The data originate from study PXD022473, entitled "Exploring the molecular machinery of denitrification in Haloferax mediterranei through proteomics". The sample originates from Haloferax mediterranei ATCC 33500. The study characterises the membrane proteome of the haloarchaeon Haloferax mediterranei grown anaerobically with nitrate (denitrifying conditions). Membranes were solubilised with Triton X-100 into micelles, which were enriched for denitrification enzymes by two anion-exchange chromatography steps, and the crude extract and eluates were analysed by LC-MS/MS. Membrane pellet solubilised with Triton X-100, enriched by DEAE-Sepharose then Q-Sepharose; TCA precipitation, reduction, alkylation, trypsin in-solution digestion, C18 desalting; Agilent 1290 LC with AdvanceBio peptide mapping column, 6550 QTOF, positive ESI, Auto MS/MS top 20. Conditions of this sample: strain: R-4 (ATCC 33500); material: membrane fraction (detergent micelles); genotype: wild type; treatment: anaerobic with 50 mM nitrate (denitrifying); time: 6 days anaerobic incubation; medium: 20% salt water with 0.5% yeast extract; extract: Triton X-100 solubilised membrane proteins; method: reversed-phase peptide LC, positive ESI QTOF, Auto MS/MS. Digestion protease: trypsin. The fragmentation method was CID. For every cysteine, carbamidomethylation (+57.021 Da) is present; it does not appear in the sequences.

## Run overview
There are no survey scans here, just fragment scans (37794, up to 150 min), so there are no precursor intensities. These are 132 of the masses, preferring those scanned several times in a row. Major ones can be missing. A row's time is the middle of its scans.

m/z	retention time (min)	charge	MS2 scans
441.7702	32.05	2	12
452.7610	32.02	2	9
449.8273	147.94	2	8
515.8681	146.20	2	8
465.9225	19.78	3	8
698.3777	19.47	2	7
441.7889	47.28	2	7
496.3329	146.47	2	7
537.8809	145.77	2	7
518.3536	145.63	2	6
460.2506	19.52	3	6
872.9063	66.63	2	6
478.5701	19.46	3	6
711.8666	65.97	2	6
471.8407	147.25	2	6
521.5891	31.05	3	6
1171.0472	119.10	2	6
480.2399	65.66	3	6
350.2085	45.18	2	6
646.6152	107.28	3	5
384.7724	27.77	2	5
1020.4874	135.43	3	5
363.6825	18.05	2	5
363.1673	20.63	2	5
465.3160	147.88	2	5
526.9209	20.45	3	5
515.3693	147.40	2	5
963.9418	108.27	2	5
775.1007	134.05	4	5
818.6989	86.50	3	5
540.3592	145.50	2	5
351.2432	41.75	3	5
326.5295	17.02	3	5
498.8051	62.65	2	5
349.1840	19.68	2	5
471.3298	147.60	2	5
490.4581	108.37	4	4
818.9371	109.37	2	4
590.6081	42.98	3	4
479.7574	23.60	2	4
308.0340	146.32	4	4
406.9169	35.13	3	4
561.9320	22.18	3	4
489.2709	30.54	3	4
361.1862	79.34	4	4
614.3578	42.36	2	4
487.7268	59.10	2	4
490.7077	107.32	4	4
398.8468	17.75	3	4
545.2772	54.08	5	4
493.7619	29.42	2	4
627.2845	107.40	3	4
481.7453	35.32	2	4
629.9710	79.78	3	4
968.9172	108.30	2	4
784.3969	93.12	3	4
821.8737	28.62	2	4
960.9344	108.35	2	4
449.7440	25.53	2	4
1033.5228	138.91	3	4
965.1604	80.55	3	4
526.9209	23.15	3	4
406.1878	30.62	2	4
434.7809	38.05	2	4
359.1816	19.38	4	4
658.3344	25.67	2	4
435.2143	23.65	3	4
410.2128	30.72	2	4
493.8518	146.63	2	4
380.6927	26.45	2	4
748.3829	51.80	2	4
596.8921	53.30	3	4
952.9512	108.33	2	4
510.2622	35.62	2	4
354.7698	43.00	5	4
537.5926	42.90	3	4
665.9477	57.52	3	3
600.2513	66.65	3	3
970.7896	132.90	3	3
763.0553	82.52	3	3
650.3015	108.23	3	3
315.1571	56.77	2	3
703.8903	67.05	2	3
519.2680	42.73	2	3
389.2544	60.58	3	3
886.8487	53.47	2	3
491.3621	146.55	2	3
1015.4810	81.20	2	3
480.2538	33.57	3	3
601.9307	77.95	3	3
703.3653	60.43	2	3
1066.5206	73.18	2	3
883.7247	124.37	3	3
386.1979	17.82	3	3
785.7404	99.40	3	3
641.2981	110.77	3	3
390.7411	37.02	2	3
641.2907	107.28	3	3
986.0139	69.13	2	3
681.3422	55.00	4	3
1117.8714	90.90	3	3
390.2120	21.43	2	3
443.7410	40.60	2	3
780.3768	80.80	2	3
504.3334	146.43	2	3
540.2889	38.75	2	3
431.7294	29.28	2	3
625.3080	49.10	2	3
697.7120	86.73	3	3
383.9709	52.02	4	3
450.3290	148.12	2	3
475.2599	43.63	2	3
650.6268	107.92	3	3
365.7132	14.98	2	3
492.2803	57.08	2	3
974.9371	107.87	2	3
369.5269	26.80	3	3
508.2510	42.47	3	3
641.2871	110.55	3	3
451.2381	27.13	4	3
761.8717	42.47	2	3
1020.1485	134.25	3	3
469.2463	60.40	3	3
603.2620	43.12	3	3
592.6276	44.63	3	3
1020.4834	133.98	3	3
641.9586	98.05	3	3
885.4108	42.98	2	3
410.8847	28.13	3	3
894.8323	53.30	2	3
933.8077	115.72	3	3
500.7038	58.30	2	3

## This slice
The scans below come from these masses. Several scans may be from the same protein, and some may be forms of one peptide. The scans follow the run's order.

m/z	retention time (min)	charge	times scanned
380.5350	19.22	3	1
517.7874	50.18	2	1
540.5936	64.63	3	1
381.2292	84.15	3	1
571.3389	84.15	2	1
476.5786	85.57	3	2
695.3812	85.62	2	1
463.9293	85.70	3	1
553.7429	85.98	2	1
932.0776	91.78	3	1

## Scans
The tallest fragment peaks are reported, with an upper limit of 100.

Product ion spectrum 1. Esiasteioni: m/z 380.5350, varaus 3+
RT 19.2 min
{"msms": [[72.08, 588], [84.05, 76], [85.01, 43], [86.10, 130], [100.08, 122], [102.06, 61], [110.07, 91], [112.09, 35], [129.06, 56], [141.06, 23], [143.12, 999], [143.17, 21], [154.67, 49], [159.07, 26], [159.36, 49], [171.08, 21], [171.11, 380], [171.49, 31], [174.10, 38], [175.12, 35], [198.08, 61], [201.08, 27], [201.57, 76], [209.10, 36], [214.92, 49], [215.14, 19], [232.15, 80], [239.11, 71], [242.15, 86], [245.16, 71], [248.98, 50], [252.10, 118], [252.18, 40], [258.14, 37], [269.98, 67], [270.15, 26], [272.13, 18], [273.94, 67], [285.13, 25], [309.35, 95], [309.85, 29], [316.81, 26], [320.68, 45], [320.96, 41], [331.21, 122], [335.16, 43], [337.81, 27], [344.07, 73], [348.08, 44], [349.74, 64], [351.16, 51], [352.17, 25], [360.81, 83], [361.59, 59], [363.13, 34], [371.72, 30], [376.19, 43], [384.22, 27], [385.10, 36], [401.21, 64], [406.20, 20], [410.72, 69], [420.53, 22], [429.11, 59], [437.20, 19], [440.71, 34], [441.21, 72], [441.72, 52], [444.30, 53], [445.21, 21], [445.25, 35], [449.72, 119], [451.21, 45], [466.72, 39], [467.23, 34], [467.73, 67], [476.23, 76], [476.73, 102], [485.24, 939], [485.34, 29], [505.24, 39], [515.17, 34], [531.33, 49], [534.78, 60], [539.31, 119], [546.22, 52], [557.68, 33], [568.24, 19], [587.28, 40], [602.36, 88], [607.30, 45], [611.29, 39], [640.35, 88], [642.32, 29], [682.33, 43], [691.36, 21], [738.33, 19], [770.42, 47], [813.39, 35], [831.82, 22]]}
Sequence: AVAEETHLGGR - 0.95
Source protein: Phenylacetic acid degradation protein PaaI (C439_17818, M0INY9)
Peak annotations: 143.12 is a2, 485.24 is y9 2+, 72.08 is imm. V, 171.11 is b2, 86.10 is imm. L/I, 449.72 is y8 2+, 539.31 is y5, 476.73 is y9-NH3 2+, 110.07 is imm. H, 640.35 is y6, 242.15 is b3, 476.23 is y9-H2O 2+, 84.05 is imm. E-H2O, 441.21 is y8-NH3 2+, 534.78 is y10 2+, 320.68 is y6 2+, 376.19 is y7-H2O 2+, 112.09 is imm. R-NH3, 175.12 is y1, 440.71 is y8-H2O 2+, 270.15 is y5 2+

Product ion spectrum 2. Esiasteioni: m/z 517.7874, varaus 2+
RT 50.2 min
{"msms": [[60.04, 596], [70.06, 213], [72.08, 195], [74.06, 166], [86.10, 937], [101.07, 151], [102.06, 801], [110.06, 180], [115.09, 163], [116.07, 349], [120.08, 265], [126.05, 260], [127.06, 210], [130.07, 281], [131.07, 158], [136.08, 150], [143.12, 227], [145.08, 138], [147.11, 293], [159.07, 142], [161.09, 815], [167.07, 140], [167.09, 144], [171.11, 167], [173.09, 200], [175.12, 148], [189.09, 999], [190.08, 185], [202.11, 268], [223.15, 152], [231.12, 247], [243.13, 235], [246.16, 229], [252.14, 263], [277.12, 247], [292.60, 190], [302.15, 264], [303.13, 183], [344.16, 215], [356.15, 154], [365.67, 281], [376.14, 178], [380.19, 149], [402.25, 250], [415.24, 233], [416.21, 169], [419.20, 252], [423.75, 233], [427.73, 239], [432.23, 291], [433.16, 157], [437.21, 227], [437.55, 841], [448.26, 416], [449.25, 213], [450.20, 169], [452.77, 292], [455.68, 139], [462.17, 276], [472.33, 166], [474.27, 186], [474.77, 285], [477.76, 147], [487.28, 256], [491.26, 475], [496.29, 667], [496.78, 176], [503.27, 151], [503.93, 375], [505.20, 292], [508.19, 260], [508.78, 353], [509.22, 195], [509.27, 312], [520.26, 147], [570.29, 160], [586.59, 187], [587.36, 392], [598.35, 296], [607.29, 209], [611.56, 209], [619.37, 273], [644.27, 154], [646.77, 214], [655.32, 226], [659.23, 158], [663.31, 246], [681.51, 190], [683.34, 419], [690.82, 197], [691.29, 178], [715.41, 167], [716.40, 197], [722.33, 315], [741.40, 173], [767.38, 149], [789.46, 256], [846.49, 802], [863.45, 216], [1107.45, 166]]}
Sequence: STGGLK[Carbamyl]GMLK - 0.45; else STGGLKGMLK[Carbamyl] - 0.40
Source protein: AIM24 family protein (HFX_1448, I3R4J6)
Peak annotations, taking the likeliest candidate: 189.09 is b2, 86.10 is imm. L/I, 161.09 is a2, 846.49 is y8, 60.04 is a1, 448.26 is y4, 508.78 is precursor-H2O 2+, 509.27 is precursor-NH3 2+, 147.11 is y1, 302.15 is int GML, 789.46 is y7, 423.75 is y8 2+, 415.24 is y8-NH3 2+, 474.27 is y9 2+, 303.13 is b4, 416.21 is b5, 715.41 is y6-NH3, 74.06 is imm. T, 570.29 is b6-NH3

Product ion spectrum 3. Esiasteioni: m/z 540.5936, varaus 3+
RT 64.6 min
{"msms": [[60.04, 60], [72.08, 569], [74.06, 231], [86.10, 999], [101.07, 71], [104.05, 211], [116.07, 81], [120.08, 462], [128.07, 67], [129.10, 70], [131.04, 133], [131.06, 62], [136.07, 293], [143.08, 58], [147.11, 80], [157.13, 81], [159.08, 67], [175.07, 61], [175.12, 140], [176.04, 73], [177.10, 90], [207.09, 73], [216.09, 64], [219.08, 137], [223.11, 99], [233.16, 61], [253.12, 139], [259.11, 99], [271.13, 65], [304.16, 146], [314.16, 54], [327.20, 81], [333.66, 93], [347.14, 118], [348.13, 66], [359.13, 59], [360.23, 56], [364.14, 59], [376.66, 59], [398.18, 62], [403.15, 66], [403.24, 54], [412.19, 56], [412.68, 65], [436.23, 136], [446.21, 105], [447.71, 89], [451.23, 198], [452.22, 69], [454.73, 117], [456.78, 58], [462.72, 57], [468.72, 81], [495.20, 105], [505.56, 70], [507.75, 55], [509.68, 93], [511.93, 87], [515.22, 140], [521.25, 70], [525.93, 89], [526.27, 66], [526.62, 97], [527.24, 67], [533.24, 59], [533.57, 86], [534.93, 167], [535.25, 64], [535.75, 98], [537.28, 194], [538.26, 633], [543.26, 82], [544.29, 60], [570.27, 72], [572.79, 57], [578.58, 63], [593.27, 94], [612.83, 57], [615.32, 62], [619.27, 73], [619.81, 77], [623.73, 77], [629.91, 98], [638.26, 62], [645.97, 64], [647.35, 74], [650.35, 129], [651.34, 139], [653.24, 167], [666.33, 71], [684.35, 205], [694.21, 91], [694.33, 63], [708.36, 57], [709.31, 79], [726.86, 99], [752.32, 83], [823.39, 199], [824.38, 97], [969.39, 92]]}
Sequence: AGSMVSYTGDISFER - 0.90
Source protein: AIM24 family protein (HFX_1448, I3R4J6)
Peak annotations: 86.10 is imm. L/I, 538.26 is y4, 72.08 is imm. V, 120.08 is imm. F, 136.07 is imm. Y, 74.06 is imm. T, 104.05 is imm. M, 823.39 is y7, 451.23 is y3, 304.16 is y2, 175.12 is y1, 515.22 is b6-H2O, 651.34 is y5, 219.08 is int SM, 347.14 is b4, 446.21 is b5, 535.75 is y9-NH3 2+, 969.39 is b10, 101.07 is a2, 159.08 is int TG, 216.09 is b3, 535.25 is y9-H2O 2+, 533.24 is b6, 462.72 is y8 2+

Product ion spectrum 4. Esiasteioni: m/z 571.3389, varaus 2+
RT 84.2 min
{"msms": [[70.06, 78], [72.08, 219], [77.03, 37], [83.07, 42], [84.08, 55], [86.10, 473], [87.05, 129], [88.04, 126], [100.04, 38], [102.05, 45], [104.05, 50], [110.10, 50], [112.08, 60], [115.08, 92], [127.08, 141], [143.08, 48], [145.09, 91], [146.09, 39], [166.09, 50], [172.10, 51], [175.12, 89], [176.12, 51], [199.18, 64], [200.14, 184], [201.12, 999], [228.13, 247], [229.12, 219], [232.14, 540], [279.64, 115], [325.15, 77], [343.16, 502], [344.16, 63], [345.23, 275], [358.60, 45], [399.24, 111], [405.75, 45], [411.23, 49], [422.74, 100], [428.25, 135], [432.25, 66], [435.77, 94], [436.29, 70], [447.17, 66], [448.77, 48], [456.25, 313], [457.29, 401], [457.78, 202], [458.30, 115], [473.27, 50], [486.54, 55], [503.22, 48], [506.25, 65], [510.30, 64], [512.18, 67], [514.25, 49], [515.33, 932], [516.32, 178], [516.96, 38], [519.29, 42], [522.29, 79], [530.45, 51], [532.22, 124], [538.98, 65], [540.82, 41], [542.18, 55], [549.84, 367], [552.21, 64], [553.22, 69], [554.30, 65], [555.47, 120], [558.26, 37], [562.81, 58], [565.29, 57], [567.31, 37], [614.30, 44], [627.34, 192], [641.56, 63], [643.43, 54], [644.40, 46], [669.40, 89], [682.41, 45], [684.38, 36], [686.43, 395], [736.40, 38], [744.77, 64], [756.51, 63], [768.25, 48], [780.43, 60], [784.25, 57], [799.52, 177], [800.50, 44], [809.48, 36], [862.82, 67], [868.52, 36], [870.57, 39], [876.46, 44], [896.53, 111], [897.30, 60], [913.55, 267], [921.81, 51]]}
Sequence: DINLK[Carbamyl]GLLGR - 0.90
Source protein: AIM24 family protein (HFX_1448, I3R4J6)
Peak annotations: 201.12 is a2, 515.33 is y5, 232.14 is y2, 343.16 is b3, 86.10 is imm. L/I, 457.29 is y8 2+, 686.43 is y6, 456.25 is b4, 345.23 is y3, 913.55 is y8, 228.13 is int IN, 229.12 is b2, 627.34 is b5, 200.14 is int IN-CO, 799.52 is y7, 87.05 is imm. N, 458.30 is y4, 896.53 is y8-NH3, 669.40 is y6-NH3, 175.12 is y1, 325.15 is b3-H2O, 780.43 is b7-NH3, 448.77 is y8-NH3 2+

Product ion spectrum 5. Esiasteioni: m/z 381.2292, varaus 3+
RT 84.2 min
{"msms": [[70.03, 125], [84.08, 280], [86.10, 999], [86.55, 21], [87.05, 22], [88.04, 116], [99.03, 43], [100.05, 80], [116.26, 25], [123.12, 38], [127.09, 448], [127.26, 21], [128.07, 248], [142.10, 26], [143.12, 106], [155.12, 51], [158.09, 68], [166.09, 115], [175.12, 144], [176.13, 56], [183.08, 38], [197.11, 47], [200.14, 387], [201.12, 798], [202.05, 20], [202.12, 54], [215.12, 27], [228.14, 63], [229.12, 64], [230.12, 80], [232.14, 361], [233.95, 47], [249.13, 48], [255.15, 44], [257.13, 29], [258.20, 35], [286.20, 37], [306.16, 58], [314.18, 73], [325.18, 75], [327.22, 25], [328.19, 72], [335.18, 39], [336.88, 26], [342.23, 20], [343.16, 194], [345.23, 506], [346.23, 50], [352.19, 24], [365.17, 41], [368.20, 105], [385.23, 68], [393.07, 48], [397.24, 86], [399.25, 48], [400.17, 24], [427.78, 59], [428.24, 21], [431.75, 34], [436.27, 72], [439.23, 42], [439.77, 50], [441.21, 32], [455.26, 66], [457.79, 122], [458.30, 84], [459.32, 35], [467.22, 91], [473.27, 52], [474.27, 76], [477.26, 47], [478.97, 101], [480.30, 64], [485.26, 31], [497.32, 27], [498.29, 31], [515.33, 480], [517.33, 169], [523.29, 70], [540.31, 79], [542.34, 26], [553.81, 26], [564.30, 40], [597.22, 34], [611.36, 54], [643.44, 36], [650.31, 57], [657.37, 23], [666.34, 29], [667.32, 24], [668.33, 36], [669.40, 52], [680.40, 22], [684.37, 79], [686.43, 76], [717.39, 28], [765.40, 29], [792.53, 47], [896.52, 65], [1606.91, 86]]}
The same neutral mass as scan 4, in a different charge state and at about the same time. The peaks in common include scan 4's b2, b3, y1, y2, y3, y4, y5 and y6.
Sequence: DINLK[Carbamyl]GLLGR - 0.90
Source protein: AIM24 family protein (HFX_1448, I3R4J6)
Peak annotations: 86.10 is imm. L/I, 201.12 is a2, 345.23 is y3, 515.33 is y5, 232.14 is y2, 343.16 is b3, 175.12 is y1, 88.04 is a1, 458.30 is y4, 684.37 is b6, 686.43 is y6, 314.18 is b5 2+, 158.09 is y1-NH3, 896.52 is y8-NH3, 229.12 is b2, 669.40 is y6-NH3, 498.29 is y5-NH3, 666.34 is b6-H2O, 215.12 is y2-NH3, 327.22 is y3-H2O, 87.05 is imm. N

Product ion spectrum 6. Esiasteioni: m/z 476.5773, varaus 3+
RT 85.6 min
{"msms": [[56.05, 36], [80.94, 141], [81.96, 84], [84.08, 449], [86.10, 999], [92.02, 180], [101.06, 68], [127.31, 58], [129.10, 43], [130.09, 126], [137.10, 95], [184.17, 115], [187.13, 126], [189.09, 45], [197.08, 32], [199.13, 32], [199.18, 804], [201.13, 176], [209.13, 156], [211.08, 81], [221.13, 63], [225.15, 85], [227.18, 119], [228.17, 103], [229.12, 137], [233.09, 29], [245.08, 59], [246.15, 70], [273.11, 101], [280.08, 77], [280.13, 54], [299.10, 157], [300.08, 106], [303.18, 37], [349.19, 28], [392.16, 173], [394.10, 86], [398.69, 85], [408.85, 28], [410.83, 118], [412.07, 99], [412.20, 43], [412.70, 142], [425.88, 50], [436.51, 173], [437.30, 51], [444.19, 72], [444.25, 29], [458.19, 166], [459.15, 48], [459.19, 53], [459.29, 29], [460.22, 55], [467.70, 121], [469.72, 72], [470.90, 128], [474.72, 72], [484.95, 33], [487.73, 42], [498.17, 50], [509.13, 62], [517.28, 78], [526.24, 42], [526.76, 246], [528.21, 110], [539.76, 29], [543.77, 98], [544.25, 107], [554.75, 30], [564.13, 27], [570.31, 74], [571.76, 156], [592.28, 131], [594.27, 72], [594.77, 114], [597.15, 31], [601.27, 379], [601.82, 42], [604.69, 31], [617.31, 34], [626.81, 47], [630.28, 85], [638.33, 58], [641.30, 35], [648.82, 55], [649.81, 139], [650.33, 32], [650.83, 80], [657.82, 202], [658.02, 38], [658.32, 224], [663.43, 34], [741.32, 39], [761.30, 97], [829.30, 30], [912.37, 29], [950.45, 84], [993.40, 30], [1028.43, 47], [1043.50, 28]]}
Sequence: unassigned

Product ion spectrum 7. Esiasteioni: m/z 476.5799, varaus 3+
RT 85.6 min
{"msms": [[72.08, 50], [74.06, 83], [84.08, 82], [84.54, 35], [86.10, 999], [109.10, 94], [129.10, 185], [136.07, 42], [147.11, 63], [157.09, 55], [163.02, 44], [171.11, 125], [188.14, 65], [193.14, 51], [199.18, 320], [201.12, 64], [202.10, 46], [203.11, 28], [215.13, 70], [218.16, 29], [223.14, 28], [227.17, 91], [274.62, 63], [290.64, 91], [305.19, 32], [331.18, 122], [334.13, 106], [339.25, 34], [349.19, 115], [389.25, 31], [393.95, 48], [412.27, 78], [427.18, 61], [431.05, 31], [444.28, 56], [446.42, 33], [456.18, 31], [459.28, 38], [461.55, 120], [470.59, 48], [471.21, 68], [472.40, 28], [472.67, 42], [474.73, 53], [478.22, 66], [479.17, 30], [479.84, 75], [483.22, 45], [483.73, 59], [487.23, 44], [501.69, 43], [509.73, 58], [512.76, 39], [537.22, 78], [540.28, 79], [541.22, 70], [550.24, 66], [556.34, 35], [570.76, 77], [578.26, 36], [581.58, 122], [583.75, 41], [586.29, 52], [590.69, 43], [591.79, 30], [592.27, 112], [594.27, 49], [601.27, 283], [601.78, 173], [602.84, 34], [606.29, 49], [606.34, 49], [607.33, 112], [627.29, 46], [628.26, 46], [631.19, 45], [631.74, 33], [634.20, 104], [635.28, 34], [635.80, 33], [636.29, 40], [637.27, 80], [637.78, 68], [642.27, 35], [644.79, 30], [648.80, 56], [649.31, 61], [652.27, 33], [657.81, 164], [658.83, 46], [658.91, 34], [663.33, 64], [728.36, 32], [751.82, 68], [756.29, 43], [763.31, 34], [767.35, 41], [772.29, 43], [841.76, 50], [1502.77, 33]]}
Sequence: LLDITLDGSIMAK + a potassium ion in place of a proton (+37.956 Da) (site open) - 0.90
Source protein: AIM24 family protein (HFX_1448, I3R4J6)
Peak annotations: 86.10 is imm. L/I, 199.18 is a2, 601.27 is y11 2+, 129.10 is y1-H2O, 657.81 is y12 2+, 331.18 is y3-H2O, 349.19 is y3, 592.27 is y11-H2O 2+, 227.17 is b2, 74.06 is y1 2+, 84.08 is imm. K-NH3, 478.22 is y9-H2O 2+, 147.11 is y1, 649.31 is y12-NH3 2+, 606.34 is y6, 487.23 is y9 2+, 556.34 is b5

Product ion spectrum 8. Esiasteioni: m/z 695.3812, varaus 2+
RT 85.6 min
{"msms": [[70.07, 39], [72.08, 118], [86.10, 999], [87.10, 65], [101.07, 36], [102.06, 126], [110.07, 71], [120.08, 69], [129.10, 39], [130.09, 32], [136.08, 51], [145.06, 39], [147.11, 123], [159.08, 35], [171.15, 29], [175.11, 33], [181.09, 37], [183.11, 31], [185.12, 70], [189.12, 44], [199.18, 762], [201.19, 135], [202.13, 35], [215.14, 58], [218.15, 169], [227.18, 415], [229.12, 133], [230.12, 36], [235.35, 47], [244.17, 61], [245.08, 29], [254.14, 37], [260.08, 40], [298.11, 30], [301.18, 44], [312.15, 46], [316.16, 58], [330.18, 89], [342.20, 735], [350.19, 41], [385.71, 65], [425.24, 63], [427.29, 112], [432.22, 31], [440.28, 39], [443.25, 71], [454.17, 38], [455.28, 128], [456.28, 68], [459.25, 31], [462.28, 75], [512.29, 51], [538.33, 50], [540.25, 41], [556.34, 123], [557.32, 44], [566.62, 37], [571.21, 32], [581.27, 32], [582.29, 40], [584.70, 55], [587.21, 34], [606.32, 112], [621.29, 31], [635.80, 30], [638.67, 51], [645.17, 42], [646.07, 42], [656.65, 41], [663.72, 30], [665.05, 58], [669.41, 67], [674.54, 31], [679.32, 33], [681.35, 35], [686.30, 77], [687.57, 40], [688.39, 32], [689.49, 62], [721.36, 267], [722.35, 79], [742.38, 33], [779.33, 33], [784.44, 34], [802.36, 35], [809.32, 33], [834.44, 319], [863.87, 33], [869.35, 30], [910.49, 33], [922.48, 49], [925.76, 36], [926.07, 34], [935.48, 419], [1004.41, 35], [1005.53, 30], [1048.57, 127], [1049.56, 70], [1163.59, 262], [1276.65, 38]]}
Compared with scan 7, this peptide measures about 37.97 Da lighter. Shared peaks include that scan's b2, b5, y1 and y6.
Sequence: LLDITLDGSIMAK - 0.90
Source protein: AIM24 family protein (HFX_1448, I3R4J6)
Peak annotations: 86.10 is imm. L/I, 199.18 is a2, 342.20 is b3, 935.48 is y9, 227.18 is b2, 834.44 is y8, 721.36 is y7, 1163.59 is y11, 218.15 is y2, 455.28 is b4, 1048.57 is y10, 556.34 is b5, 147.11 is y1, 427.29 is a4, 606.32 is y6, 462.28 is y4, 443.25 is int LDIT, 669.41 is b6, 538.33 is b5-H2O, 129.10 is y1-H2O, 784.44 is b7, 910.49 is b9-H2O, 130.09 is y1-NH3

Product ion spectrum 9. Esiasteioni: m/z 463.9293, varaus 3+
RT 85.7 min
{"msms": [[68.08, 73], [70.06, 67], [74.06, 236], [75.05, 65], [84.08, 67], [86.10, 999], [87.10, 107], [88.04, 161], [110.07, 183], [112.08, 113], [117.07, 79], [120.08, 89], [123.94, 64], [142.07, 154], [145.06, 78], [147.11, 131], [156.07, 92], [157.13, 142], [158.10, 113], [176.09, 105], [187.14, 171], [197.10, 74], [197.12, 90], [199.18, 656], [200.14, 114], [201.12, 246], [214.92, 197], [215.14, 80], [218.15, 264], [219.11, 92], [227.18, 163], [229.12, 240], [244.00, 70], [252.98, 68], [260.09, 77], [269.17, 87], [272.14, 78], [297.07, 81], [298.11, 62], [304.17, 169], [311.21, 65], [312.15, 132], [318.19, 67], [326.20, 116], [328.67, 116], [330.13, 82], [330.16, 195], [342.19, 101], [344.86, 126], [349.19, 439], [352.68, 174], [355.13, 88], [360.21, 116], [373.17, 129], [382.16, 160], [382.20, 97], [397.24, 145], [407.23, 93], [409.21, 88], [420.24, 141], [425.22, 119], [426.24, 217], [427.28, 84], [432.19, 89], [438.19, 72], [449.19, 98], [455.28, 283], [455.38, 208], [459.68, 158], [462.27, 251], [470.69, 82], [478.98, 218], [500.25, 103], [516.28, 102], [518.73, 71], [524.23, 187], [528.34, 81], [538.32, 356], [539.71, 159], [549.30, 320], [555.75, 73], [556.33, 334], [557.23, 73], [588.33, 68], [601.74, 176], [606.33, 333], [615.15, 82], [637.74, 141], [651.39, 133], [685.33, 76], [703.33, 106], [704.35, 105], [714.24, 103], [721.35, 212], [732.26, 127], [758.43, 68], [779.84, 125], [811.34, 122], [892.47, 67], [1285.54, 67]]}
The same neutral mass as scan 8, at another charge and at about the same time. Shared peaks include that scan's b2, b4, b5, y2, y4, y6 and y7.
Sequence: LLDITLDGSIMAK - 0.99
Source protein: AIM24 family protein (HFX_1448, I3R4J6)
Peak annotations: 86.10 is imm. L/I, 199.18 is a2, 349.19 is y3, 538.32 is b5-H2O, 556.33 is b5, 606.33 is y6, 549.30 is y5, 455.28 is b4, 218.15 is y2, 462.27 is y4, 201.12 is y2-NH3, 74.06 is y1 2+, 721.35 is y7, 330.16 is int DIT, 227.18 is b2, 88.04 is imm. D, 312.15 is int DIT-H2O, 373.17 is int LDGS, 200.14 is y2-H2O, 87.10 is imm. L/I isotope, 409.21 is y8-NH3 2+, 528.34 is a5, 84.08 is imm. K-NH3

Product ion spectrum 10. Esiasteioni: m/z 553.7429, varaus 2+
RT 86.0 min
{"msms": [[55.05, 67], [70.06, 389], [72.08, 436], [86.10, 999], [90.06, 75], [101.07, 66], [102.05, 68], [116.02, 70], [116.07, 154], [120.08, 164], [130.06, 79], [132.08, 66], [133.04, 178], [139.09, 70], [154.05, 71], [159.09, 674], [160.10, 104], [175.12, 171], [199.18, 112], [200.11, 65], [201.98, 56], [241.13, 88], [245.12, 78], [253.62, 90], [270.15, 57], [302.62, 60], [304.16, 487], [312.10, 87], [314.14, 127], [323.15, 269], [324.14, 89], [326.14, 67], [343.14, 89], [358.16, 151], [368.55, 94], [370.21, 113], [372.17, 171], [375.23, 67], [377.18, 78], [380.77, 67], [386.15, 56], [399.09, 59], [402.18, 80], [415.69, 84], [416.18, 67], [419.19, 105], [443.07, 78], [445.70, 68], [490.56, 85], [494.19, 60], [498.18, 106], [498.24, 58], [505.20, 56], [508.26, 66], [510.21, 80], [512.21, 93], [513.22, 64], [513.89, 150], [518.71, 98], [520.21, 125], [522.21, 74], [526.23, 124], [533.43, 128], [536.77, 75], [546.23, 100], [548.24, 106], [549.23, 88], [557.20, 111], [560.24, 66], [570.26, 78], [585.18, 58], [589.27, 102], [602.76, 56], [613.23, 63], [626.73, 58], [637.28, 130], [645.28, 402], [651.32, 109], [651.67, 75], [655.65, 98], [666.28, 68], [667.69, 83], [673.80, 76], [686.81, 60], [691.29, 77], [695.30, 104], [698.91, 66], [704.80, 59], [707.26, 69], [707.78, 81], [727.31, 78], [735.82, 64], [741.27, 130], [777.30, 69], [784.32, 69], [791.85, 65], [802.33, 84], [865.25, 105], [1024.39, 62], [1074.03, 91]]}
Sequence: none found

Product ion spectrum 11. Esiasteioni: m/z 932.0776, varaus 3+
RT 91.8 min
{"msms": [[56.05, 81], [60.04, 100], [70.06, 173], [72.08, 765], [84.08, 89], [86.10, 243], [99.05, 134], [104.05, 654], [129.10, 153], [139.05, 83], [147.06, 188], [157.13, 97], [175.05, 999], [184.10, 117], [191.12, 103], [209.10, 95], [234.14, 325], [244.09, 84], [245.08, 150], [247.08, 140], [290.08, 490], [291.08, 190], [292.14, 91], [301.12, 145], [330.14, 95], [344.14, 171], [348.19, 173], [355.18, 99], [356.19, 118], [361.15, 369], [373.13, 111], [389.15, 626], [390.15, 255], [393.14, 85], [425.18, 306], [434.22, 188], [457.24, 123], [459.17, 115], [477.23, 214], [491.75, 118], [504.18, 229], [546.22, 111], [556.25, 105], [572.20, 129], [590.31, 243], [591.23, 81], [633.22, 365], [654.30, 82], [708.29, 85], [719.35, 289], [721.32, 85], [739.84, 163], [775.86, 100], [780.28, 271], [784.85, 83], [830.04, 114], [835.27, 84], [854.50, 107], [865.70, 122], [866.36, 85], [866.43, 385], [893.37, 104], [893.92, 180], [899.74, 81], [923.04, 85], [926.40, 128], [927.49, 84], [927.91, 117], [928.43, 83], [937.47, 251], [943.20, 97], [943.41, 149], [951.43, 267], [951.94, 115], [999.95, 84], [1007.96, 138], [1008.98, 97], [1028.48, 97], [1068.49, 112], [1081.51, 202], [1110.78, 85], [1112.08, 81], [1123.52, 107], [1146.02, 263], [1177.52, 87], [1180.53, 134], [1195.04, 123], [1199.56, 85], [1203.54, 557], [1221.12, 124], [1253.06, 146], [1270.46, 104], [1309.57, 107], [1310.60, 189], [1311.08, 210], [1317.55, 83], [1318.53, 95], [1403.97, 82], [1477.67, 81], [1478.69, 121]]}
Sequence: [Carbamyl]-MDVDEFIDTHAPAEGGEAFELENSK - 0.90
Source protein: AIM24 family protein (HFX_1448, I3R4J6)
Peak annotations: 175.05 is b1, 72.08 is imm. V, 104.05 is imm. M, 389.15 is b3, 1203.54 is y22 2+, 290.08 is b2, 866.43 is y7, 361.15 is a3, 633.22 is b5, 234.14 is y2, 425.18 is int DTHA, 719.35 is y6, 780.28 is b6, 951.43 is y18 2+, 1146.02 is y21 2+, 937.47 is y8, 590.31 is y5, 86.10 is imm. L/I, 504.18 is b4, 477.23 is y4, 1081.51 is y20 2+, 1310.60 is y24 2+, 147.06 is a1, 893.92 is y17 2+, 348.19 is y3, 70.06 is imm. P, 344.14 is int VDE, 129.10 is y1-H2O, 245.08 is int DE, 1253.06 is y23 2+, 1007.96 is y19 2+, 1180.53 is y11, 926.40 is precursor-NH3 3+, 1195.04 is y22-NH3 2+, 459.17 is int DVDE, 373.13 is int EGGE, 1123.52 is y10, 1309.57 is y12, 893.37 is b7, 60.04 is imm. S, 84.08 is imm. K-NH3, 244.09 is int EN, 1317.55 is b11, 1477.67 is y14

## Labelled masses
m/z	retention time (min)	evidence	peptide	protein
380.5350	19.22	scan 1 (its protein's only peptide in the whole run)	AVAEETHLGGR	Phenylacetic acid degradation protein PaaI (M0INY9) (rests on one peptide)
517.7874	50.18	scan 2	STGGLK[Carbamyl]GMLK (site uncertain)	AIM24 family protein (I3R4J6)
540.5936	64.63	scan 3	AGSMVSYTGDISFER	AIM24 family protein (I3R4J6)
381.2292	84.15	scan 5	DINLK[Carbamyl]GLLGR	AIM24 family protein (I3R4J6)
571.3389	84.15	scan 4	DINLK[Carbamyl]GLLGR	AIM24 family protein (I3R4J6)
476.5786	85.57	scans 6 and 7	LLDITLDGSIMAK, carrying a potassium ion in place of a proton (+37.956 Da) at an undetermined site	AIM24 family protein (I3R4J6)
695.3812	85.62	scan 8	LLDITLDGSIMAK	AIM24 family protein (I3R4J6)
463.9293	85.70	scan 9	LLDITLDGSIMAK	AIM24 family protein (I3R4J6)
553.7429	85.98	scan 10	no label	-
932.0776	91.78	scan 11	[Carbamyl]-MDVDEFIDTHAPAEGGEAFELENSK	AIM24 family protein (I3R4J6)

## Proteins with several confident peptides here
- Scans 2, 3, 4, 5, 7, 8, 9 and 11: 5 peptides of AIM24 family protein (HFX_1448, I3R4J6). These scans cover residues 1-53, 55-64 and 182-191 of its 220 residues.